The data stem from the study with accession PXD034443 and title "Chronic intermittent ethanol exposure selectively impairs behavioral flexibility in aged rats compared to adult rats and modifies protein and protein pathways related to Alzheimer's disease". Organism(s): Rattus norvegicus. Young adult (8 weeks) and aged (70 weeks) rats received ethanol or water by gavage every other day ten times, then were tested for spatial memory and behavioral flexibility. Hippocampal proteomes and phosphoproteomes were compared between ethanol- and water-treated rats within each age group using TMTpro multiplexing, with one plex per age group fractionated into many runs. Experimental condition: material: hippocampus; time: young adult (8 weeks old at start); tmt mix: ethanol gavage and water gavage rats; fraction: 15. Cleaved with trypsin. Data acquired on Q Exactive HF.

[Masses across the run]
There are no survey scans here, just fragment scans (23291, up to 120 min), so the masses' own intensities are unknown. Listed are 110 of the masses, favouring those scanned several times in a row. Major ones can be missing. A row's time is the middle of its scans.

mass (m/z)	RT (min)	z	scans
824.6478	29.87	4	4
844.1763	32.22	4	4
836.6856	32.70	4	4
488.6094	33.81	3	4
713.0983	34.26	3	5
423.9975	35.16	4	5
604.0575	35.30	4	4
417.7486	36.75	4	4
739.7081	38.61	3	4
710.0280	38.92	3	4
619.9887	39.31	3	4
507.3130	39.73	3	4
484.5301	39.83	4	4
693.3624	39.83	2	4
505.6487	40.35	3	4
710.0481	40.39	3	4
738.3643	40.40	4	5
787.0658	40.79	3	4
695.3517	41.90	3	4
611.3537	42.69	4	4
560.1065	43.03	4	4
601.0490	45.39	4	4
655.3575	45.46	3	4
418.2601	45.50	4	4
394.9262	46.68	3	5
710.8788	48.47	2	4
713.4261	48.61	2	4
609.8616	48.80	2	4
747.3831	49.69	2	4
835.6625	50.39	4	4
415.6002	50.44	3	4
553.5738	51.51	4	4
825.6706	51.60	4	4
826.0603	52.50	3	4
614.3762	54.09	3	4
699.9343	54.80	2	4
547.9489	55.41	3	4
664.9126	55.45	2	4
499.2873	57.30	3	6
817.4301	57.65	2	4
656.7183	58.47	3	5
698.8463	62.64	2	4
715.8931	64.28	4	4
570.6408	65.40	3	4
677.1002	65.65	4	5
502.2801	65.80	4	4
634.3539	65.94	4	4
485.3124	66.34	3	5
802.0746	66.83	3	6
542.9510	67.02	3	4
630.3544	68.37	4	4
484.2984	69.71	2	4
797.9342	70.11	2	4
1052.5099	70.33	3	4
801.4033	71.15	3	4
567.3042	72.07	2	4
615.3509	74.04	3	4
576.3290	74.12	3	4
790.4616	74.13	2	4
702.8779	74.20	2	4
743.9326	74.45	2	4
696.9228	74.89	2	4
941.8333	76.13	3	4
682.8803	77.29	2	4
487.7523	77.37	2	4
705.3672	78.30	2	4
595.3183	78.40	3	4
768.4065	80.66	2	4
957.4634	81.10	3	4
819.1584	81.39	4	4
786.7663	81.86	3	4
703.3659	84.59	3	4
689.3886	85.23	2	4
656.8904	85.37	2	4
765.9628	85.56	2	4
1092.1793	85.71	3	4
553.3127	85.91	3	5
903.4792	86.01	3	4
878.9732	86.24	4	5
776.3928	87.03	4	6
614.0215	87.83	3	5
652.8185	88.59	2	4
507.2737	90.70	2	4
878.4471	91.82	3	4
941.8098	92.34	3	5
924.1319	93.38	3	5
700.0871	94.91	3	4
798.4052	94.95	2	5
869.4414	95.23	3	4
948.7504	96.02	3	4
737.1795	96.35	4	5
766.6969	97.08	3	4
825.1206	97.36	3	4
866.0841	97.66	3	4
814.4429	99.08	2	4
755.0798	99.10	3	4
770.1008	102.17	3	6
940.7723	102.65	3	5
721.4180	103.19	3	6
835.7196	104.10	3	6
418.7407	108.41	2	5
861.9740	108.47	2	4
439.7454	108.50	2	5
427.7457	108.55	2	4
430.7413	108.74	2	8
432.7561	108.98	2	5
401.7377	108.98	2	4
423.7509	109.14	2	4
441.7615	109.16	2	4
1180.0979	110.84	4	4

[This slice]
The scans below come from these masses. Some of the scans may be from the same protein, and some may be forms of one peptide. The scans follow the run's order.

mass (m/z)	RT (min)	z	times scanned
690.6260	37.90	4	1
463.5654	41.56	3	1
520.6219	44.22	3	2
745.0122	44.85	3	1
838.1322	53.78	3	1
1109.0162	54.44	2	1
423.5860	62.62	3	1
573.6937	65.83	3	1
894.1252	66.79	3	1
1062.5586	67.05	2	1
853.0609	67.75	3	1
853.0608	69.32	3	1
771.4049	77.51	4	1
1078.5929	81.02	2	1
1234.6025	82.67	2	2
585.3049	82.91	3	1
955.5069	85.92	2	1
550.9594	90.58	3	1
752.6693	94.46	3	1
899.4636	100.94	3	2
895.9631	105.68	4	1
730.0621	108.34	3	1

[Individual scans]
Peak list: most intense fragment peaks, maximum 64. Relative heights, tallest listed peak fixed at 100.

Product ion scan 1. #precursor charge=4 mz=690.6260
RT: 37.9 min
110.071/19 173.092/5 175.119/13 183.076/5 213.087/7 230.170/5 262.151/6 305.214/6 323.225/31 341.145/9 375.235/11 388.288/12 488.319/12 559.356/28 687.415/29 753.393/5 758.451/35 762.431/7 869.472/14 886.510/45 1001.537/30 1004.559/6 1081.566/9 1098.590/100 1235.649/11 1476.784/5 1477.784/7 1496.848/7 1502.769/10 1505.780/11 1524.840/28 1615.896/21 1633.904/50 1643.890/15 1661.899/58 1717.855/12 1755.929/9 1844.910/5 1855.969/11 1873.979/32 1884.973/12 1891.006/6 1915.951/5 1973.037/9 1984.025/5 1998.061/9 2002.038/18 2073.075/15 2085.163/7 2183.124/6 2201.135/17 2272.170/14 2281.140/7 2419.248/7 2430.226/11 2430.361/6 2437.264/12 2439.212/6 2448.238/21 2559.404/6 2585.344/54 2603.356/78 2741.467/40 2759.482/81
Annotated peaks: y1+ +R 175.12 | y2+ +S 262.15 | y3+ +L 375.24 | y4+ +I 488.32 | y5+ +A 559.36 | y6+ +Q 687.42 | y7+ +A 758.45 | y8+ +Q 886.51 | y9+ +D 1001.54 | y10+ +P 1098.59 | y11+ +H 1235.65 | b8+ 1524.84 | b9+ +H 1661.90 | b11+ +PD 1873.98 | b12+ +Q 2002.04 | b13+ +A 2073.08 | b14+ +Q 2201.14 | b15+ +A 2272.17 | y10-NH3+ 1081.57 | b9-H2O+ 1643.89 | b11-H2O+ 1855.97 | b12-H2O+ 1984.03 | b14-H2O+ 2183.12 | a8+ 1496.85 | a9+ 1633.90 | precursor+ 2759.48 | internal-PD 213.09 | internal-PDQ 341.15 | imm(H) 110.07 | tag ion 305.21
Candidates:
1) [TMTpro]-EAEK[TMTpro]LESEHPDQAQAILSR 99%
Protein: Spectrin beta chain (Sptbn1, A6JQC5)

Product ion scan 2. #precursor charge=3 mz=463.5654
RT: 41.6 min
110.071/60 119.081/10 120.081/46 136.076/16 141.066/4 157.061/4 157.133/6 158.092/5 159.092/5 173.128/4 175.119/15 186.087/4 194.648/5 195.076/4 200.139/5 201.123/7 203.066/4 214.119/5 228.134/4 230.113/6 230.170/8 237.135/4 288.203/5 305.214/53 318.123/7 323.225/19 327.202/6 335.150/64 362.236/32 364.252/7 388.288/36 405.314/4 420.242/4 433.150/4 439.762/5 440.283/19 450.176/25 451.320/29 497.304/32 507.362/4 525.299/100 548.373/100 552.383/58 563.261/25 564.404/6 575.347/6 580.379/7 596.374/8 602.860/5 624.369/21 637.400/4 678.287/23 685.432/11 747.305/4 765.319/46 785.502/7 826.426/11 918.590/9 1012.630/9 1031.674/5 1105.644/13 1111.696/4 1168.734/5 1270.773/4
Annotated peaks: y1+ +R 175.12 | y2+ +C[Carbamidomethyl] 335.15 | y3+ +D 450.18 | y4+ +I 563.26 | y5+ +D 678.29 | y6+ +S 765.32 | b1+ +[TMTpro]-G 362.24 | b2+ +Y 525.30 | b3+ +V 624.37 | b5+ +SD 826.43 | y1-NH3+ 158.09 | y2-NH3+ 318.12 | y3-NH3+ 433.15 | y6-H2O+ 747.31 | a2+ 497.30 | a3+ 596.37 | internal-SD 203.07 | imm(Y) 136.08 | tag ion 305.21
Candidates:
1) [TMTpro]-GYVSDIDC[Carbamidomethyl]R 99%
Protein: Glutamate--cysteine ligase catalytic subunit (Gclc, P19468)

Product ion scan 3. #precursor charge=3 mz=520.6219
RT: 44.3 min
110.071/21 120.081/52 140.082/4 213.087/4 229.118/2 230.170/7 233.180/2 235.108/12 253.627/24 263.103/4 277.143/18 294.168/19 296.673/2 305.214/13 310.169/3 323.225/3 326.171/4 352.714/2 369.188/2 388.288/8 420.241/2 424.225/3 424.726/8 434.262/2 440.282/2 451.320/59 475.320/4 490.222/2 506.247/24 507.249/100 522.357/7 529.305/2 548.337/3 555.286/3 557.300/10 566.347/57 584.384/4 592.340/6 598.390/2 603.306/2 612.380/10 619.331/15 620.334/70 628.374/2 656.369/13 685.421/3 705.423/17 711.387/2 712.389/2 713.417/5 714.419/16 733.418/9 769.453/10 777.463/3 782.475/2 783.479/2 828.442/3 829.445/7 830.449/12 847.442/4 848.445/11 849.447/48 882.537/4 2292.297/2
Annotated peaks: y1+ +K[TMTpro] 451.32 | y2+ +D 566.35 | y3+ +F 713.42 | y4+ +D 828.44 | b2+ +HR 294.17 | b4+ +PD 506.25 | b4++ 253.63 | b5+ +L 619.33 | b5++ 310.17 | b7+ +ID 847.44 | b7++ 424.23 | y2-H2O+ 548.34 | b2-NH3+ 277.14 | internal-PD 213.09 | internal-DL 229.12 | internal-DF-CO 235.11 | internal-DF 263.10 | internal-PDL 326.17 | internal-RPD 369.19 | imm(H) 110.07 | imm(F) 120.08 | tag ion 305.21
Candidates:
1) HRPDLIDFDK[TMTpro] 99%
Protein: Spectrin beta chain (Sptbn1, A6JQC5)

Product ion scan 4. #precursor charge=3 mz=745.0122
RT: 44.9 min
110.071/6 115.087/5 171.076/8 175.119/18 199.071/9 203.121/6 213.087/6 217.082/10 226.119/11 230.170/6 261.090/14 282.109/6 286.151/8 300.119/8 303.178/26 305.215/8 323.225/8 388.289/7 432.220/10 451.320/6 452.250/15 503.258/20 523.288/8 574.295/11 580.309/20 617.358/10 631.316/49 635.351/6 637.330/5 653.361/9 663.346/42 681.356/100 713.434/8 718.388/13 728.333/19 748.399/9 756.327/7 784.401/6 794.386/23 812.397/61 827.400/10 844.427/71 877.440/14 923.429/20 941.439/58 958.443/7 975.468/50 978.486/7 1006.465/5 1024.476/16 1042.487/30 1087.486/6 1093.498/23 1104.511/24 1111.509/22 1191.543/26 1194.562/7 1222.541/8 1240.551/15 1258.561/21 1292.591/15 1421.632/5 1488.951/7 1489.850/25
Annotated peaks: y1+ +R 175.12 | y2+ +Q 303.18 | y3+ +E 432.22 | y4+ +A 503.26 | y5+ +A 574.30 | y6+ +G 631.32 | y8+ +VN 844.43 | y9+ +M 975.47 | y10+ +E 1104.51 | y11+ +S 1191.54 | y12+ +T 1292.59 | y13+ +E 1421.63 | b1+ +[TMTpro]-M[Oxidation] 452.25 | b2+ +A 523.29 | b3+ +G 580.31 | b4+ +T 681.36 | b5+ +M 812.40 | b6+ +E 941.44 | b7+ +T 1042.49 | b9+ +SE 1258.56 | y2-NH3+ 286.15 | y7-NH3+ 728.33 | y8-NH3+ 827.40 | y9-NH3+ 958.44 | y10-NH3+ 1087.49 | b4-CH4SO+ 617.36 | b4-H2O+ 663.35 | b5-CH4SO+ 748.40 | b5-H2O+ 794.39 | b6-CH4SO+ 877.44 | b6-H2O+ 923.43 | b7-CH4SO+ 978.49 | b7-H2O+ 1024.48 | b8-H2O+ 1111.51 | b9-CH4SO+ 1194.56 | b9-H2O+ 1240.55 | a4+ 653.36 | a5+ 784.40 | internal-SE-H2O 199.07 | internal-SE 217.08 | internal-ME 261.09 | tag ion 305.22
Candidates:
1) [TMTpro]-M[Oxidation]AGTMETSEMVNGAAEQR 99%
Protein: Spectrin beta chain (Sptbn1, A6JQC5)

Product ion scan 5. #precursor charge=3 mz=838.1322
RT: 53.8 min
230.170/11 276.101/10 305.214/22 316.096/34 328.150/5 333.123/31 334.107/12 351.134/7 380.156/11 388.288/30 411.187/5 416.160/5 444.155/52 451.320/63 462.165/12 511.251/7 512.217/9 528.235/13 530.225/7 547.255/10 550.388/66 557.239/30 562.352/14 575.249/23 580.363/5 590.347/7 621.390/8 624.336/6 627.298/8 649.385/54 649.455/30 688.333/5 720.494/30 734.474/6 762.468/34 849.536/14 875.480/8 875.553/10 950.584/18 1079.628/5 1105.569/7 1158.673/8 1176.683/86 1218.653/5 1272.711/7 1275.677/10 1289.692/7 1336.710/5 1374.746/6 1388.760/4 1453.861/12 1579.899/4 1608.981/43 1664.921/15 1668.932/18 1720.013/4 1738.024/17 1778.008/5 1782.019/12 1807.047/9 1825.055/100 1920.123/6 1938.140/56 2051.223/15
Annotated peaks: y1+ +K[TMTpro] 451.32 | y2+ +V 550.39 | y3+ +V 649.46 | y4+ +A 720.49 | y5+ +E 849.54 | y6+ +T 950.58 | y7+ +E 1079.63 | y8+ +P 1176.68 | y9+ +K[TMTpro] 1608.98 | y10+ +E 1738.02 | y11+ +S 1825.06 | y12+ +I 1938.14 | y13+ +L 2051.22 | b3+ +EGM[Oxidation] 334.11 | b4+ +Q 462.17 | b5+ +L 575.25 | b6+ +I 688.33 | b9+ +SEK[TMTpro] 1336.71 | y8-H2O+ 1158.67 | y10-H2O+ 1720.01 | y11-H2O+ 1807.05 | y12-H2O+ 1920.12 | b3-H2O+ 316.10 | b4-H2O+ 444.16 | b5-CH4SO+ 511.25 | b5-H2O+ 557.24 | b6-CH4SO+ 624.34 | b9-CH4SO+ 1272.71 | a5+ 547.26 | internal-M[Oxidation]Q 276.10 | internal-PET 328.15 | internal-GM[Oxidation]Q 333.12 | internal-EK[TMTpro] 562.35 | internal-PETEAV 627.30 | internal-SEK[TMTpro] 649.39 | internal-ISEK[TMTpro] 762.47 | tag ion 305.21
Candidates:
1) EGM[Oxidation]QLISEK[TMTpro]PETEAVVK[TMTpro] 99%
Protein: Spectrin beta chain (Sptbn1, A6JQC5)

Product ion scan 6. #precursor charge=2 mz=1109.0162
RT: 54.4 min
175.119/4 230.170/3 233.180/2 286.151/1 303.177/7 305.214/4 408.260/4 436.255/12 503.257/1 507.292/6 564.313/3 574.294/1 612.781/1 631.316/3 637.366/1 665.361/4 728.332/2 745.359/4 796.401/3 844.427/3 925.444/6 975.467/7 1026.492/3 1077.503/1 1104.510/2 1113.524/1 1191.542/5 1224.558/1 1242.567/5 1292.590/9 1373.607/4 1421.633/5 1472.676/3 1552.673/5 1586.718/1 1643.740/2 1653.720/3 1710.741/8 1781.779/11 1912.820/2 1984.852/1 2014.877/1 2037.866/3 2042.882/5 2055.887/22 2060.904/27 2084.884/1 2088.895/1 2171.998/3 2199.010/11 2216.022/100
Against scan 4, the neutral mass is about 16.00 Da lighter. The peaks in common include that scan's y5+, y6+, y8+, y9+, y10+, y11+, y12+ and y13+. Moved by the same mass: that scan's b1+ to 436.26, b2+ to 507.29, b3+ to 564.31, b4+ to 665.36, b5+ to 796.40.
Annotated peaks: y1+ +R 175.12 | y2+ +Q 303.18 | y4+ +AE 503.26 | y5+ +A 574.29 | y6+ +G 631.32 | y7+ +N 745.36 | y8+ +V 844.43 | y9+ +M 975.47 | y10+ +E 1104.51 | y11+ +S 1191.54 | y12+ +T 1292.59 | y13+ +E 1421.63 | y14+ +M 1552.67 | y15+ +T 1653.72 | y16+ +G 1710.74 | y17+ +A 1781.78 | b1+ +[TMTpro]-M 436.26 | b2+ +A 507.29 | b3+ +G 564.31 | b4+ +T 665.36 | b5+ +M 796.40 | b6+ +E 925.44 | b7+ +T 1026.49 | b8+ +S 1113.52 | b9+ +E 1242.57 | b10+ +M 1373.61 | b11+ +V 1472.68 | b12+ +N 1586.72 | b13+ +G 1643.74 | y2-NH3+ 286.15 | y7-NH3+ 728.33 | b9-H2O+ 1224.56 | a1+ 408.26 | a4+ 637.37 | tag ion 305.21
Candidates:
1) [TMTpro]-MAGTMETSEMVNGAAEQR 99%
Protein: Spectrin beta chain (Sptbn1, A6JQC5)

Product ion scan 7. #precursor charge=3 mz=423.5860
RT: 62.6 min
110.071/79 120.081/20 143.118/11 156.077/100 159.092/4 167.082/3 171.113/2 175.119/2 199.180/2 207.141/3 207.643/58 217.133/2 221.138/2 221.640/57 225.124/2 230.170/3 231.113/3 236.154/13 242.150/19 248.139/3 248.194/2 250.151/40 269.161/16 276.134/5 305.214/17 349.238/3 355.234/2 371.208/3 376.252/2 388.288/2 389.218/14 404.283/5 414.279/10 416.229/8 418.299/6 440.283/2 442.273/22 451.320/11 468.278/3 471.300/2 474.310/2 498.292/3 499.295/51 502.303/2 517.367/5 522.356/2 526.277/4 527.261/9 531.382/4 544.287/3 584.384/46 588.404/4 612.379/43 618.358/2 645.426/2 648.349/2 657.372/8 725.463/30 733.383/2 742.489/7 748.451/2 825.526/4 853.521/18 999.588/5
Annotated peaks: y1+ +H 156.08 | y2+ +L 269.16 | y3+ +F 416.23 | y4+ +Q 544.29 | y5+ +L 657.37 | b1+ +[TMTpro]-H 442.27 | b1++ 221.64 | b2+ +G 499.30 | b2++ 250.15 | b3+ +I 612.38 | b4+ +L 725.46 | b5+ +Q 853.52 | y4-H2O+ 526.28 | y4-NH3+ 527.26 | a1+ 414.28 | a2+ 471.30 | a3+ 584.38 | a5+ 825.53 | internal-GI-CO 143.12 | internal-GI 171.11 | internal-LQ 242.15 | internal-QF-CO 248.14 | internal-QF 276.13 | internal-ILQ 355.23 | internal-LQF 389.22 | internal-ILQF 502.30 | imm(H) 110.07 | imm(F) 120.08 | tag ion 305.21
Candidates:
1) [TMTpro]-HGILQFLH 99%
Protein: Glutamate--cysteine ligase catalytic subunit (Gclc, P19468)

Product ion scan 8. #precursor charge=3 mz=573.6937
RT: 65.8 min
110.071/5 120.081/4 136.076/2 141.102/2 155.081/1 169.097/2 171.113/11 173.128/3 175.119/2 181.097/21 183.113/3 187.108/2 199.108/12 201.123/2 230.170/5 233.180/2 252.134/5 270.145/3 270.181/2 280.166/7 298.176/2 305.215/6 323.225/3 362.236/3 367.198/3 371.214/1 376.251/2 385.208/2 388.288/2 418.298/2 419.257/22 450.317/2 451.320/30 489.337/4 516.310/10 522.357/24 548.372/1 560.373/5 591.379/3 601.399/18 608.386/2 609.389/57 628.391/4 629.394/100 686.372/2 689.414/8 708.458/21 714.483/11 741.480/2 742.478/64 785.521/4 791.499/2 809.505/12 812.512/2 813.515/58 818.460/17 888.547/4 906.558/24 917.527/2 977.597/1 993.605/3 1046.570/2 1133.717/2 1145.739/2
Annotated peaks: y1+ +K[TMTpro] 451.32 | y2+ +A 522.36 | y3+ +S 609.39 | y4+ +V 708.46 | y5+ +T 809.51 | y6+ +P 906.56 | y7+ +A 977.60 | b1+ +[TMTpro]-G 362.24 | b2+ +G 419.26 | b3+ +P 516.31 | b4+ +L 629.39 | b5+ +L 742.48 | b6+ +A 813.52 | y3-H2O+ 591.38 | y5-H2O+ 791.50 | y6-H2O+ 888.55 | b8-H2O+ 993.61 | a4+ 601.40 | a5+ 714.48 | a6+ 785.52 | internal-AP-CO 141.10 | internal-GP 155.08 | internal-AP 169.10 | internal-PT-CO 171.11 | internal-TV-CO 173.13 | internal-PT-H2O 181.10 | internal-TV-H2O 183.11 | internal-VS 187.11 | internal-PT 199.11 | internal-TV 201.12 | internal-APT-H2O 252.13 | internal-APT 270.15 | internal-PTV-H2O 280.17 | internal-PTV 298.18 | internal-PTVS 385.21 | tag ion 305.22
Candidates:
1) [TMTpro]-GGPLLAPTVSAK[TMTpro] 99%
Protein: Probable ATP-dependent RNA helicase DDX46 (Ddx46, Q62780)

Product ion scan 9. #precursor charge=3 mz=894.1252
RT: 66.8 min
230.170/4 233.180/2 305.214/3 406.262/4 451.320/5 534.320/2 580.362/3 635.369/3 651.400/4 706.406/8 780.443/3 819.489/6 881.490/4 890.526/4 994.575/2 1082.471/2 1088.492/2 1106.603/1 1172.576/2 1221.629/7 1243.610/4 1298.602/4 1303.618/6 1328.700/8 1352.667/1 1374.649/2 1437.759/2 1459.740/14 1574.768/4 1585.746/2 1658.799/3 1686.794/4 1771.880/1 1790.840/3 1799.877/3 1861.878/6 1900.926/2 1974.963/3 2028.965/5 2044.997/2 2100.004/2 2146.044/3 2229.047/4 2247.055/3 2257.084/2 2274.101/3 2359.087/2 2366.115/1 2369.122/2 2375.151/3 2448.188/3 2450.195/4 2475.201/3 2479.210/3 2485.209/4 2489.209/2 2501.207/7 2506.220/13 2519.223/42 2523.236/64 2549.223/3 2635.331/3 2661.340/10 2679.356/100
Annotated peaks: y1+ +K[TMTpro] 451.32 | y2+ +E 580.36 | y3+ +A 651.40 | y4+ +E 780.44 | y5+ +T 881.49 | y6+ +L 994.58 | y10+ 1437.76 | y11+ +D[Cation:Na] 1574.77 | y13+ +SE 1790.84 | y14+ +A 1861.88 | y15+ +I 1974.96 | b1+ +[TMTpro]-T 406.26 | b2+ +Q 534.32 | b3+ +T 635.37 | b4+ +A 706.41 | b5+ +I 819.49 | b6+ +A 890.53 | b8+ +SE 1106.60 | b9+ +D[Cation:Na] 1243.61 | b10+ +M 1374.65 | b12+ +PN 1585.75 | b13+ +T 1686.79 | b14+ +L 1799.88 | b15+ +T 1900.93 | y16-NH3+ 2028.97 | y18-H2O+ 2257.08 | a13+ 1658.80 | a14+ 1771.88 | tag ion 305.21
Candidates:
1) [TMTpro]-TQTAIASEDMPNTLTEAEK[TMTpro] and a sodium ion in place of a proton (+21.982 Da), position not fixed by the fragments 90%
Protein: Spectrin beta chain (Sptbn1, A6JQC5)

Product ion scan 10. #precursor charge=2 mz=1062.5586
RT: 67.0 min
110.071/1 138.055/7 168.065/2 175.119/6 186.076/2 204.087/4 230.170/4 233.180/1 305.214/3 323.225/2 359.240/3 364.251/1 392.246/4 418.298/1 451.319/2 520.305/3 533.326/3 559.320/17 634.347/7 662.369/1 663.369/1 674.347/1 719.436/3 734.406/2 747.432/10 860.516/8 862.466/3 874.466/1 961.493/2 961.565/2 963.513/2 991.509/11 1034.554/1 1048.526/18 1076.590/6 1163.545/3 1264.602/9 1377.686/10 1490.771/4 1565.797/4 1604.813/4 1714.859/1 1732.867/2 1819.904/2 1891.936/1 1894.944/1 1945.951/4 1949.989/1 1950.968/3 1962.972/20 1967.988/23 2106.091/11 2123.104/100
Annotated peaks: y1+ +R 175.12 | y3+ +AI 359.24 | y5+ +AE 559.32 | y6+ +N[Deamidated] 674.35 | y8+ +SL 874.47 | y9+ +S 961.49 | y10+ +S 1048.53 | y11+ +D 1163.55 | y12+ +T 1264.60 | y13+ +I 1377.69 | y14+ +I 1490.77 | y15+ +N 1604.81 | y16+ +Q 1732.87 | b1+ +[TMTpro]-S 392.25 | b2+ +Q 520.31 | b3+ +N 634.35 | b4+ +I 747.43 | b5+ +I 860.52 | b6+ +T 961.57 | b7+ +D 1076.59 | b12+ 1565.80 | b16+ 1949.99 | y16-H2O+ 1714.86 | b15-NH3+ 1819.90 | a1+ 364.25 | a4+ 719.44 | tag ion 305.21
Candidates:
1) [TMTpro]-SQNIITDSSSLN[Deamidated]AEAIR 99%
Protein: Spectrin beta chain (Sptbn1, A6JQC5)

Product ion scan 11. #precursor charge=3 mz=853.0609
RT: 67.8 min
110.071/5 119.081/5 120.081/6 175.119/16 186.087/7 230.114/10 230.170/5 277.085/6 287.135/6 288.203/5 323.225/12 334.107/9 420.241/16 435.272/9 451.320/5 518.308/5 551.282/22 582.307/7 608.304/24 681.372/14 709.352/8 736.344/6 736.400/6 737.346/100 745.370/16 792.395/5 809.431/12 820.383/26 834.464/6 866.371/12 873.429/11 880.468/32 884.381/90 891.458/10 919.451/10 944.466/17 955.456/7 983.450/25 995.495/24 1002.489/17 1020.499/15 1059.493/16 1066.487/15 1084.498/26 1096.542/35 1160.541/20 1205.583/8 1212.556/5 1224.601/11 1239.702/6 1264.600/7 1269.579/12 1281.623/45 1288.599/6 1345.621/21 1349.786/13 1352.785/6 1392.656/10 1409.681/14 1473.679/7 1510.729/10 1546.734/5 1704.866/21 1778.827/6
Annotated peaks: y1+ +R 175.12 | y2+ +L 288.20 | y3+ +F 435.27 | y4+ +M[Oxidation] 582.31 | y5+ +Y 745.37 | y6+ +Q 873.43 | y7+ +A 944.47 | y8+ +D 1059.49 | y9+ +T 1160.54 | y10+ +Q 1288.60 | y11+ +G 1345.62 | y12+ +Q 1473.68 | b1+ +[TMTpro]-D 420.24 | b2+ +M 551.28 | b3+ +G 608.30 | b4+ +E 737.35 | b5+ +M[Oxidation] 884.38 | b6+ +V 983.45 | b7+ +T 1084.50 | b8+ +Q 1212.56 | b9+ +G 1269.58 | y4-CH4SO+ 518.31 | y5-CH4SO+ 681.37 | y6-CH4SO+ 809.43 | y7-CH4SO+ 880.47 | y8-CH4SO+ 995.50 | y9-CH4SO+ 1096.54 | y10-CH4SO+ 1224.60 | y11-CH4SO+ 1281.62 | y12-CH4SO+ 1409.68 | y13-CH4SO+ 1510.73 | b5-CH4SO+ 820.38 | b5-H2O+ 866.37 | b6-CH4SO+ 919.45 | b7-CH4SO+ 1020.50 | b7-H2O+ 1066.49 | b9-CH4SO+ 1205.58 | a4+ 709.35 | a6+ 955.46 | internal-QG 186.09 | internal-TQ 230.11 | internal-EM[Oxidation] 277.09 | internal-TQG 287.14 | internal-GEM[Oxidation] 334.11 | imm(F) 120.08
Candidates:
1) [TMTpro]-DMGEM[Oxidation]VTQGQTDAQYM[Oxidation]FLR 99%
Protein: Spectrin beta chain (Sptbn1, A6JQC5)

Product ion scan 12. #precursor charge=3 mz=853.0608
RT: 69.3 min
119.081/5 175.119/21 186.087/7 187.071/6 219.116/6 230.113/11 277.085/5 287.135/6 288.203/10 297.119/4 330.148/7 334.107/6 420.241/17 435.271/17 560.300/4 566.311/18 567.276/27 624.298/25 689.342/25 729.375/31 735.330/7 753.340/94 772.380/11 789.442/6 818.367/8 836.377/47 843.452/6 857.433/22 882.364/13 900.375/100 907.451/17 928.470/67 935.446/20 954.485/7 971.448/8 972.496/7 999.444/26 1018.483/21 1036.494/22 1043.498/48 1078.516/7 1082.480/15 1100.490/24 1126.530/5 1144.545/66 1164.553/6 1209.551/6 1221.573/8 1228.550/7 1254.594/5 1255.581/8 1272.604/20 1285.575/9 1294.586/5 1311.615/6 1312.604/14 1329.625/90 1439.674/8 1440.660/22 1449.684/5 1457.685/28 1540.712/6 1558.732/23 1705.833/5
Same precursor as scan 11, but 2 min later. A modification may sit on another residue here, which would move the fragments between the two sites. Shared peaks include scan 11's b1+, y1+, y2+ and y3+.
Annotated peaks: y1+ +R 175.12 | y2+ +L 288.20 | y3+ +F 435.27 | y4+ +M 566.31 | y5+ +Y 729.38 | y6+ +Q 857.43 | y7+ +A 928.47 | y8+ +D 1043.50 | y9+ +T 1144.55 | y10+ +Q 1272.60 | y11+ +G 1329.63 | y12+ +Q 1457.69 | y13+ +T 1558.73 | b1+ +[TMTpro]-D 420.24 | b2+ +M[Oxidation] 567.28 | b3+ +G 624.30 | b4+ +E 753.34 | b5+ +M[Oxidation] 900.38 | b6+ +V 999.44 | b7+ +T 1100.49 | b8+ +Q 1228.55 | b9+ +G 1285.58 | y9-H2O+ 1126.53 | y10-H2O+ 1254.59 | y10-NH3+ 1255.58 | y11-H2O+ 1311.62 | y11-NH3+ 1312.60 | y12-H2O+ 1439.67 | y12-NH3+ 1440.66 | y13-H2O+ 1540.71 | b3-CH4SO+ 560.30 | b4-CH4SO+ 689.34 | b4-H2O+ 735.33 | b5-CH4SO+ 836.38 | b5-H2O+ 882.36 | b6-CH4SO+ 935.45 | b7-CH4SO+ 1036.49 | b7-H2O+ 1082.48 | b8-CH4SO+ 1164.55 | b9-CH4SO+ 1221.57 | a6+ 971.45 | internal-QG 186.09 | internal-GE 187.07 | internal-TQ 230.11 | internal-EM[Oxidation] 277.09 | internal-TQG 287.14 | internal-M[Oxidation]GE 334.11
Candidates:
1) [TMTpro]-DM[Oxidation]GEM[Oxidation]VTQGQTDAQYMFLR 99%
Protein: Spectrin beta chain (Sptbn1, A6JQC5)

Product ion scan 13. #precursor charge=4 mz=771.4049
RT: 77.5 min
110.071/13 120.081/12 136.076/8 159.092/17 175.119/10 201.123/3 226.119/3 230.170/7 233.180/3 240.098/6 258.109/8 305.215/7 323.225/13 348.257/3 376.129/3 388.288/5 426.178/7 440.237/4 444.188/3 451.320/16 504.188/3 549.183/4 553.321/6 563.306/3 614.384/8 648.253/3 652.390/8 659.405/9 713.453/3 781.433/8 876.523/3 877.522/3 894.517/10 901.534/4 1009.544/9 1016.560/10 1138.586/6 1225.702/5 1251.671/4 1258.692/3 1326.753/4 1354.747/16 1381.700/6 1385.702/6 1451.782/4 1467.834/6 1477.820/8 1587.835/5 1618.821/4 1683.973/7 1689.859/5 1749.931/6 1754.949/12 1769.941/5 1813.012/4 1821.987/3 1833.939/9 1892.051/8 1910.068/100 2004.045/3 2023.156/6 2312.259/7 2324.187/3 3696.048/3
Annotated peaks: y1+ +R 175.12 | y3+ +QH 440.24 | y4+ +I 553.32 | y5+ +V 652.39 | y6+ +E 781.43 | y7+ +L 894.52 | y8+ +D 1009.54 | y9+ +E 1138.59 | y10+ +L 1251.67 | y11+ +K[TMTpro] 1683.97 | y12+ +E 1813.01 | y13+ +P 1910.07 | y14+ +I 2023.16 | b2+ +EQ 258.11 | b3+ +W 444.19 | y13-H2O+ 1892.05 | b2-H2O+ 240.10 | b3-H2O+ 426.18 | internal-NNM[Oxidation] 376.13 | internal-NNM[Oxidation]Q 504.19 | internal-PEK[TMTpro] 659.41 | internal-PEK[TMTpro]LE 901.53 | internal-PEK[TMTpro]LED 1016.56 | imm(H) 110.07 | imm(W) 159.09 | tag ion 305.22
Candidates:
1) EQWLNNM[Oxidation]QIPEK[TMTpro]LEDLEVIQHR 99%
Protein: Spectrin beta chain (Sptbn1, A6JQC5)

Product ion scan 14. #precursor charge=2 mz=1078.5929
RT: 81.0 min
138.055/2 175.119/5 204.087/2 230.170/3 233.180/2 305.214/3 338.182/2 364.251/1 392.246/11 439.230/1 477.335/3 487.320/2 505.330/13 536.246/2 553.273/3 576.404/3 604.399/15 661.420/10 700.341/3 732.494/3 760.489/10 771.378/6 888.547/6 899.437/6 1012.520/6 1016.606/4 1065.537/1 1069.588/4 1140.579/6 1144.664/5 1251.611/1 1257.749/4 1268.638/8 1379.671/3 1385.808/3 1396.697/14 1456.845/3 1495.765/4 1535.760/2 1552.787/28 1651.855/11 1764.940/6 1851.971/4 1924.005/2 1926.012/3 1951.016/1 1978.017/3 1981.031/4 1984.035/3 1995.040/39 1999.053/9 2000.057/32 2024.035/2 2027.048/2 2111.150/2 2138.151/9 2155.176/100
Annotated peaks: y1+ +R 175.12 | y2+ +Y 338.18 | y3+ +T 439.23 | y4+ +N 553.27 | y5+ +F 700.34 | y6+ +A 771.38 | y7+ +Q 899.44 | y8+ +L 1012.52 | y9+ +Q 1140.58 | y10+ +Q 1268.64 | y11+ +Q 1396.70 | y12+ +V 1495.77 | y13+ +G 1552.79 | y14+ +V 1651.86 | y15+ +L 1764.94 | b1+ +[TMTpro]-S 392.25 | b2+ +L 505.33 | b3+ +V 604.40 | b4+ +G 661.42 | b5+ +V 760.49 | b6+ +Q 888.55 | b7+ +Q 1016.61 | b8+ +Q 1144.66 | b9+ +L 1257.75 | b10+ +Q 1385.81 | b11+ +A 1456.85 | y4-NH3+ 536.25 | y10-NH3+ 1251.61 | y11-NH3+ 1379.67 | y13-NH3+ 1535.76 | b2-H2O+ 487.32 | a1+ 364.25 | a2+ 477.34 | a3+ 576.40 | a5+ 732.49 | precursor-H2O++ 1069.59 | tag ion 305.21
Candidates:
1) [TMTpro]-SLVGVQQQLQAFNTYR 99%
Protein: Spectrin beta chain (Sptbn1, A6JQC5)

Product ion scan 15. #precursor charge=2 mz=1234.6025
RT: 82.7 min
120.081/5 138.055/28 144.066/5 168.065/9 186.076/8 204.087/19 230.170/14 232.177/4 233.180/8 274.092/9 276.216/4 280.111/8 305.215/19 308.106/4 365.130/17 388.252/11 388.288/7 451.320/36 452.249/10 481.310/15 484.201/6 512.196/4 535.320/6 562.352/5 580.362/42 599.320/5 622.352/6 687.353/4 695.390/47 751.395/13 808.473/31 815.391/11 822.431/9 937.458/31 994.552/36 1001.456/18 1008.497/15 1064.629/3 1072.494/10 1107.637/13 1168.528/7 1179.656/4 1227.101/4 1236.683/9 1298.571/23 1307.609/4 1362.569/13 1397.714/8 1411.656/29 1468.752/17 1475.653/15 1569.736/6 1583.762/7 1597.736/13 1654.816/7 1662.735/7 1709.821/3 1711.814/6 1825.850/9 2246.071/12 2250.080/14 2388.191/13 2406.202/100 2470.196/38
Annotated peaks: y1+ +K[TMTpro] 451.32 | y2+ +E 580.36 | y3+ +D 695.39 | y4+ +I 808.47 | y5+ +W 994.55 | y6+ +L 1107.64 | y7+ +E 1236.68 | b1+ +[TMTpro]-M[Oxidation] 452.25 | b2+ +F 599.32 | b4+ +SE 815.39 | b6+ +AD 1001.46 | b7+ +A 1072.49 | y2-H2O+ 562.35 | b2-CH4SO+ 535.32 | b3-CH4SO+ 622.35 | b4-CH4SO+ 751.40 | b5-CH4SO+ 822.43 | b6-CH4SO+ 937.46 | b7-CH4SO+ 1008.50 | b8-CH4SO+ 1168.53 | b12-CH4SO+ 1709.82 | imm(F) 120.08 | tag ion 305.22
Candidates:
1) [TMTpro]-M[Oxidation]FSEADAC[Carbamidomethyl]ELWIDEK[TMTpro] 99%
Protein: Spectrin beta chain (Sptbn1, A6JQC5)

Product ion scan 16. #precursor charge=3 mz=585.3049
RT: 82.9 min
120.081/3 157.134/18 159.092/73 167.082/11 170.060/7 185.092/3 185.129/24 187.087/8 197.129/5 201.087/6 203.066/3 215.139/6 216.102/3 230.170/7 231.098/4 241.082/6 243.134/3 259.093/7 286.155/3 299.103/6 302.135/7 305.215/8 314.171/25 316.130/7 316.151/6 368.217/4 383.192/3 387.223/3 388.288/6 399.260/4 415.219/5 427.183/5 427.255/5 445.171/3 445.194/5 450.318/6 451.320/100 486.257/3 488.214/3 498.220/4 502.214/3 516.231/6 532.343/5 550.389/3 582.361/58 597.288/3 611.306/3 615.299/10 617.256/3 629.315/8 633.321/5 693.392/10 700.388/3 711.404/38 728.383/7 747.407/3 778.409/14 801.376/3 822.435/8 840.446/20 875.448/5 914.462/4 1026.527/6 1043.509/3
Annotated peaks: y1+ +K[TMTpro] 451.32 | y2+ +M 582.36 | y3+ +E 711.40 | y4+ +E 840.45 | y5+ +W 1026.53 | b2+ +LA 185.13 | b3+ +E 314.17 | b4+ +I 427.26 | b6+ +SD 629.32 | b7+ +V 728.38 | b8+ +W 914.46 | b9+ +E 1043.51 | y3-H2O+ 693.39 | y4-H2O+ 822.44 | b6-H2O+ 611.31 | a2+ 157.13 | a4+ 399.26 | a7+ 700.39 | internal-AE 201.09 | internal-SD 203.07 | internal-EI-CO 215.14 | internal-EE-CO 231.10 | internal-EE-H2O 241.08 | internal-EI 243.13 | internal-EE 259.09 | internal-VW 286.16 | internal-SDV 302.14 | internal-WE 316.13 | internal-ISD 316.15 | internal-ISDV 415.22 | internal-WEE 445.17 | internal-EISD 445.19 | internal-SDVW 488.21 | imm(W) 159.09 | tag ion 305.22
Candidates:
1) LAEISDVWEEMK[TMTpro] 99%
Protein: Spectrin beta chain (Sptbn1, A6JQC5)

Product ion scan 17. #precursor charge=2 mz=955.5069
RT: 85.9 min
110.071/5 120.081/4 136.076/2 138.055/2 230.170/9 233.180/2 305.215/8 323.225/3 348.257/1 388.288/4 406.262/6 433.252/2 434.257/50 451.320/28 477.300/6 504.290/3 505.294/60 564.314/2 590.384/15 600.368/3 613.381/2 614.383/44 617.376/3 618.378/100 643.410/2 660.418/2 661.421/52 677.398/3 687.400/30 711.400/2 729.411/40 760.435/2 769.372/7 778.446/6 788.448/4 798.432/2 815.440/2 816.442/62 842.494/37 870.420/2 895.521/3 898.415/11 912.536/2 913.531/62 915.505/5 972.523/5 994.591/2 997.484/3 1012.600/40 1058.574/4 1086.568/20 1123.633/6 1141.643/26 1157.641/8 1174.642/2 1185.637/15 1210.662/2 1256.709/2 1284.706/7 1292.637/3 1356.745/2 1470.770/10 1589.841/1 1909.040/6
Annotated peaks: y1+ +K[TMTpro] 451.32 | y2+ +Y 614.38 | y3+ +D 729.41 | y4+ +L 842.49 | y5+ +A 913.53 | y6+ +V 1012.60 | y7+ +E 1141.64 | y8+ +C[Trioxidation] 1292.64 | b1+ +[TMTpro]-E 434.26 | b2+ +A 505.29 | b3+ +I 618.38 | b4+ +C[Trioxidation] 769.37 | b5+ +E 898.42 | b6+ +V 997.48 | y3-H2O+ 711.40 | y5-H2O+ 895.52 | y6-H2O+ 994.59 | y7-H2O+ 1123.63 | b3-H2O+ 600.37 | a1+ 406.26 | a2+ 477.30 | a3+ 590.38 | a5+ 870.42 | imm(Y) 136.08 | tag ion 305.22
Candidates:
1) [TMTpro]-EAIC[Trioxidation]EVALDYK[TMTpro] 90%
Protein: Spectrin beta chain (Sptbn1, A6JQC5)

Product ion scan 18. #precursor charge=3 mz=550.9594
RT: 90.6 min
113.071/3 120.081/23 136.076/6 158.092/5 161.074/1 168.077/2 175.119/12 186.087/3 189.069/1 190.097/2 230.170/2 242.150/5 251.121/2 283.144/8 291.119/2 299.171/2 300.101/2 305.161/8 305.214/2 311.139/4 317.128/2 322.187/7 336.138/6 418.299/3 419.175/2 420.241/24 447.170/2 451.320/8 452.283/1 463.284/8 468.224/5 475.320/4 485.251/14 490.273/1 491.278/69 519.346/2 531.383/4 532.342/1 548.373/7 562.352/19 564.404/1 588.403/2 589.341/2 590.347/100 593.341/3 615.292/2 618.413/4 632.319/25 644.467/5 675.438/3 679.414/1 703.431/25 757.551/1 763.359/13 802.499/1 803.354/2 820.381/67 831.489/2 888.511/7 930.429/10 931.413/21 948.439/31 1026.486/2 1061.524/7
Annotated peaks: y1+ +R 175.12 | y2+ +F 322.19 | y3+ +Y 485.25 | y4+ +F 632.32 | y5+ +M 763.36 | y6+ +G 820.38 | y7+ +Q 948.44 | y8+ +L 1061.52 | b1+ +[TMTpro]-D 420.24 | b2+ +A 491.28 | b3+ +V 590.35 | b4+ +L 703.43 | b5+ +Q 831.49 | b6+ +G 888.51 | y1-NH3+ 158.09 | y2-NH3+ 305.16 | y3-NH3+ 468.22 | y4-NH3+ 615.29 | y6-NH3+ 803.35 | y7-NH3+ 931.41 | a2+ 463.28 | a3+ 562.35 | a4+ 675.44 | internal-GM-CO 161.07 | internal-QG 186.09 | internal-GM 189.07 | internal-LQ 242.15 | internal-FY-CO 283.14 | internal-LQG 299.17 | internal-FY 311.14 | internal-QGM 317.13 | internal-GMF 336.14 | imm(F) 120.08 | imm(Y) 136.08 | tag ion 305.21
Candidates:
1) [TMTpro]-DAVLQGMFYFR 99%
Protein: Glutamate--cysteine ligase catalytic subunit (Gclc, P19468)

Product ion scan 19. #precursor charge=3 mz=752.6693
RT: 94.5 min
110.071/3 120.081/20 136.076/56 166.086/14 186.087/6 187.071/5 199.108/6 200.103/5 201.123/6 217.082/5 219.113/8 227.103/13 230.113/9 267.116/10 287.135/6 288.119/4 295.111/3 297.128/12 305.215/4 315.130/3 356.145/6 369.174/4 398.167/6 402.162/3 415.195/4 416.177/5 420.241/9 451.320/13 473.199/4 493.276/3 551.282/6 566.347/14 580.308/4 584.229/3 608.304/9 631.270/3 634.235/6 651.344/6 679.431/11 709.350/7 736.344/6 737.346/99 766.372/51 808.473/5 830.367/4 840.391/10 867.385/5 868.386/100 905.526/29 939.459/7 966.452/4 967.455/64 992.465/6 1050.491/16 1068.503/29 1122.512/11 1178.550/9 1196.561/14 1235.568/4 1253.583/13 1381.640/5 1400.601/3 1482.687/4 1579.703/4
Compared with scan 11, the neutral mass is about 301.17 Da lighter. Shared peaks include scan 11's b1+, b2+, b3+ and b4+.
Annotated peaks: y1+ +F 166.09 | y2+ +M 297.13 | b1+ +[TMTpro]-D 420.24 | b2+ +M 551.28 | b3+ +G 608.30 | b4+ +E 737.35 | b5+ +M 868.39 | b6+ +V 967.46 | b7+ +T 1068.50 | b8+ +Q 1196.56 | b9+ +G 1253.58 | b10+ +Q 1381.64 | b11+ +T 1482.69 | b7-H2O+ 1050.49 | b8-H2O+ 1178.55 | b9-H2O+ 1235.57 | b12-H2O+ 1579.70 | a3+ 580.31 | a4+ 709.35 | a5+ 840.39 | a6+ 939.46 | internal-QG 186.09 | internal-GE 187.07 | internal-AQ 200.10 | internal-VT 201.12 | internal-TD 217.08 | internal-TQ 230.11 | internal-YM-CO 267.12 | internal-TQG 287.14 | internal-TDA 288.12 | internal-YM 295.11 | internal-DAQ 315.13 | internal-GQTD 402.16 | internal-TQGQ 415.20 | internal-QTDA 416.18 | imm(F) 120.08 | imm(Y) 136.08 | tag ion 305.22
Candidates:
1) [TMTpro]-DMGEMVTQGQTDAQYMF 99%
Protein: Spectrin beta chain (Sptbn1, A6JQC5)

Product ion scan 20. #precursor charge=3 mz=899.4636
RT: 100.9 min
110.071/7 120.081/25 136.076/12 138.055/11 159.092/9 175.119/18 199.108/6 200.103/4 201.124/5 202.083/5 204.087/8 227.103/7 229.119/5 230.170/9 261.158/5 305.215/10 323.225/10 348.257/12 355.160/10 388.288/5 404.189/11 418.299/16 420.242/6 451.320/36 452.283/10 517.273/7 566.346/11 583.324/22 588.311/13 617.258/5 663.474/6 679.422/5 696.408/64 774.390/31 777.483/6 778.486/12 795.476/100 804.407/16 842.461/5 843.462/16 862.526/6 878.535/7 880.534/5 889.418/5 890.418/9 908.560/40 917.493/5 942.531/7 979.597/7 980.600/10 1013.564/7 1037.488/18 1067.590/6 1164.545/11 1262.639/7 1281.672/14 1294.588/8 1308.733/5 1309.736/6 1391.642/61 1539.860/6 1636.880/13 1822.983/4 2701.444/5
Annotated peaks: nothing assigned
Candidates: unidentified

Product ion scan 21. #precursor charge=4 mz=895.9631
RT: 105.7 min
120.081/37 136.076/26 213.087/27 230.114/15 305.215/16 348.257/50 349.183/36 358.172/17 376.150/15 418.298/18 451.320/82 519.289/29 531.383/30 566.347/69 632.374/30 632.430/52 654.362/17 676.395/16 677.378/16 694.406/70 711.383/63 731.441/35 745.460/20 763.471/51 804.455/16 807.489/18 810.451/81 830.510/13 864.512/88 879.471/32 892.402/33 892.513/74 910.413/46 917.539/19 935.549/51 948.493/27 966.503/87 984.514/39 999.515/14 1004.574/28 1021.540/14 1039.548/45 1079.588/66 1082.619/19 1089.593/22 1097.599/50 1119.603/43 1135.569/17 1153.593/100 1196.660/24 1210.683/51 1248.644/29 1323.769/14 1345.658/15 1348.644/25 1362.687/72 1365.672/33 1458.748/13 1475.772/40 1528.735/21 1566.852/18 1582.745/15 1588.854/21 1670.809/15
Annotated peaks: y1+ +K[TMTpro] 451.32 | y2+ +D 566.35 | y3+ +Q 694.41 | y4+ +L 807.49 | y5+ +G 864.51 | y6+ +A 935.55 | y7+ +F 1082.62 | y8+ +N 1196.66 | b1+ +[TMTpro]-L 418.30 | b2+ +L 531.38 | b3+ +T 632.43 | b4+ +M 763.47 | b5+ +E 892.51 | b6+ +M[Oxidation] 1039.55 | b7+ +N 1153.59 | b9+ +PD 1365.67 | b10+ +Y 1528.74 | b12+ +AA 1670.81 | y3-H2O+ 676.40 | y3-NH3+ 677.38 | y6-H2O+ 917.54 | b4-H2O+ 745.46 | b6-H2O+ 1021.54 | b7-CH4SO+ 1089.59 | b9-NH3+ 1348.64 | b11-NH3+ 1582.75 | internal-PD 213.09 | internal-TQ 230.11 | internal-TQQ 358.17 | internal-PDY 376.15 | imm(F) 120.08 | imm(Y) 136.08 | tag ion 305.22
Candidates:
1) [TMTpro]-LLTMEM[Oxidation]NPDYAAITQQMLNFAGLQDK[TMTpro] 99%
Protein: Catechol O-methyltransferase (Comt, P22734)

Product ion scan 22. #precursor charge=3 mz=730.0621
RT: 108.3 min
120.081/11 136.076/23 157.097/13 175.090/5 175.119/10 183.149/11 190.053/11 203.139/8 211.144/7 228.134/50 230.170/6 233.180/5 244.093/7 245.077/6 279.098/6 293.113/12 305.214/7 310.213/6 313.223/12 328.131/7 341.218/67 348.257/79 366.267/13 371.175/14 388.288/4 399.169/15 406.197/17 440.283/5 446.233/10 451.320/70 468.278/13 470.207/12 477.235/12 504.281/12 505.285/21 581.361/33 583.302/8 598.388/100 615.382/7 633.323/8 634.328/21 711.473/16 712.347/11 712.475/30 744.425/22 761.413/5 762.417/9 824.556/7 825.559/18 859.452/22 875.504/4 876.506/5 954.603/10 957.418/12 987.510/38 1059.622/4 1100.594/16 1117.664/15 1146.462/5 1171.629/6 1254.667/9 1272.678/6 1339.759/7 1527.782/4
Annotated peaks: y2+ +AL 203.14 | b1+ +[TMTpro]-Y 468.28 | b2+ +L 581.36 | b3+ +Y 744.43 | b4+ +D 859.45 | b5+ +Q 987.51 | b6+ +L 1100.59 | b7+ +A 1171.63 | b8+ +T 1272.68 | b8-H2O+ 1254.67 | b10-H2O+ 1527.78 | a1+ 440.28 | imm(Y) 136.08 | tag ion 305.21
Candidates:
1) [TMTpro]-YLYDQLATIC[Carbamidomethyl]PIVMAL 99%
Protein: Glutamate--cysteine ligase catalytic subunit (Gclc, P19468)

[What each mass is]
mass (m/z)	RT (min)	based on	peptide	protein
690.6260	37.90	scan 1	[TMTpro]-EAEK[TMTpro]LESEHPDQAQAILSR	Sptbn1
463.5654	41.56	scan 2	[TMTpro]-GYVSDIDC[Carbamidomethyl]R	Gclc
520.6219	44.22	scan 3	HRPDLIDFDK[TMTpro]	Sptbn1
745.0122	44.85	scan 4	[TMTpro]-M[Oxidation]AGTMETSEMVNGAAEQR	Sptbn1
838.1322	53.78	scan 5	EGM[Oxidation]QLISEK[TMTpro]PETEAVVK[TMTpro]	Sptbn1
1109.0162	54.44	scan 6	[TMTpro]-MAGTMETSEMVNGAAEQR	Sptbn1
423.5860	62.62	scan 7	[TMTpro]-HGILQFLH	Gclc
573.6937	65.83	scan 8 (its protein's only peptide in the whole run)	[TMTpro]-GGPLLAPTVSAK[TMTpro]	Ddx46 (rests on one peptide)
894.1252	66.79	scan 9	[TMTpro]-TQTAIASEDMPNTLTEAEK[TMTpro] + a sodium ion in place of a proton (+21.982 Da) (site open)	Sptbn1
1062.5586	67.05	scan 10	[TMTpro]-SQNIITDSSSLN[Deamidated]AEAIR	Sptbn1
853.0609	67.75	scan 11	[TMTpro]-DMGEM[Oxidation]VTQGQTDAQYM[Oxidation]FLR	Sptbn1
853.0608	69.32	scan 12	[TMTpro]-DM[Oxidation]GEM[Oxidation]VTQGQTDAQYMFLR	Sptbn1
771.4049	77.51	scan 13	EQWLNNM[Oxidation]QIPEK[TMTpro]LEDLEVIQHR	Sptbn1
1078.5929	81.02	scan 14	[TMTpro]-SLVGVQQQLQAFNTYR	Sptbn1
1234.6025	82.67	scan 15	[TMTpro]-M[Oxidation]FSEADAC[Carbamidomethyl]ELWIDEK[TMTpro]	Sptbn1
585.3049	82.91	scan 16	LAEISDVWEEMK[TMTpro]	Sptbn1
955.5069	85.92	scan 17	[TMTpro]-EAIC[Trioxidation]EVALDYK[TMTpro]	Sptbn1
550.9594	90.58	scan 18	[TMTpro]-DAVLQGMFYFR	Gclc
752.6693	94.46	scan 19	[TMTpro]-DMGEMVTQGQTDAQYMF	Sptbn1
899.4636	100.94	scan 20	unknown	-
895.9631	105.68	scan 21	[TMTpro]-LLTMEM[Oxidation]NPDYAAITQQMLNFAGLQDK[TMTpro]	Comt
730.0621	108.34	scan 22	[TMTpro]-YLYDQLATIC[Carbamidomethyl]PIVMAL	Gclc

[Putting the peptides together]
- Scans 1, 3, 4, 5, 6, 9, 10, 11, 12, 13, 14, 15, 16, 17 and 19: 13 peptides of Spectrin beta chain (Sptbn1, A6JQC5). These scans cover residues 215-224, 333-348, 854-890, 1018-1048, 1081-1099, 1123-1141, 1336-1352, 1548-1564, 2140-2157 and 2258-2268 of its 2363 residues.
- Scans 2, 7, 18 and 22: 4 peptides of Glutamate--cysteine ligase catalytic subunit (Gclc, P19468). These scans cover residues 25-32, 264-279, 288-296 and 477-487 of its 637 residues.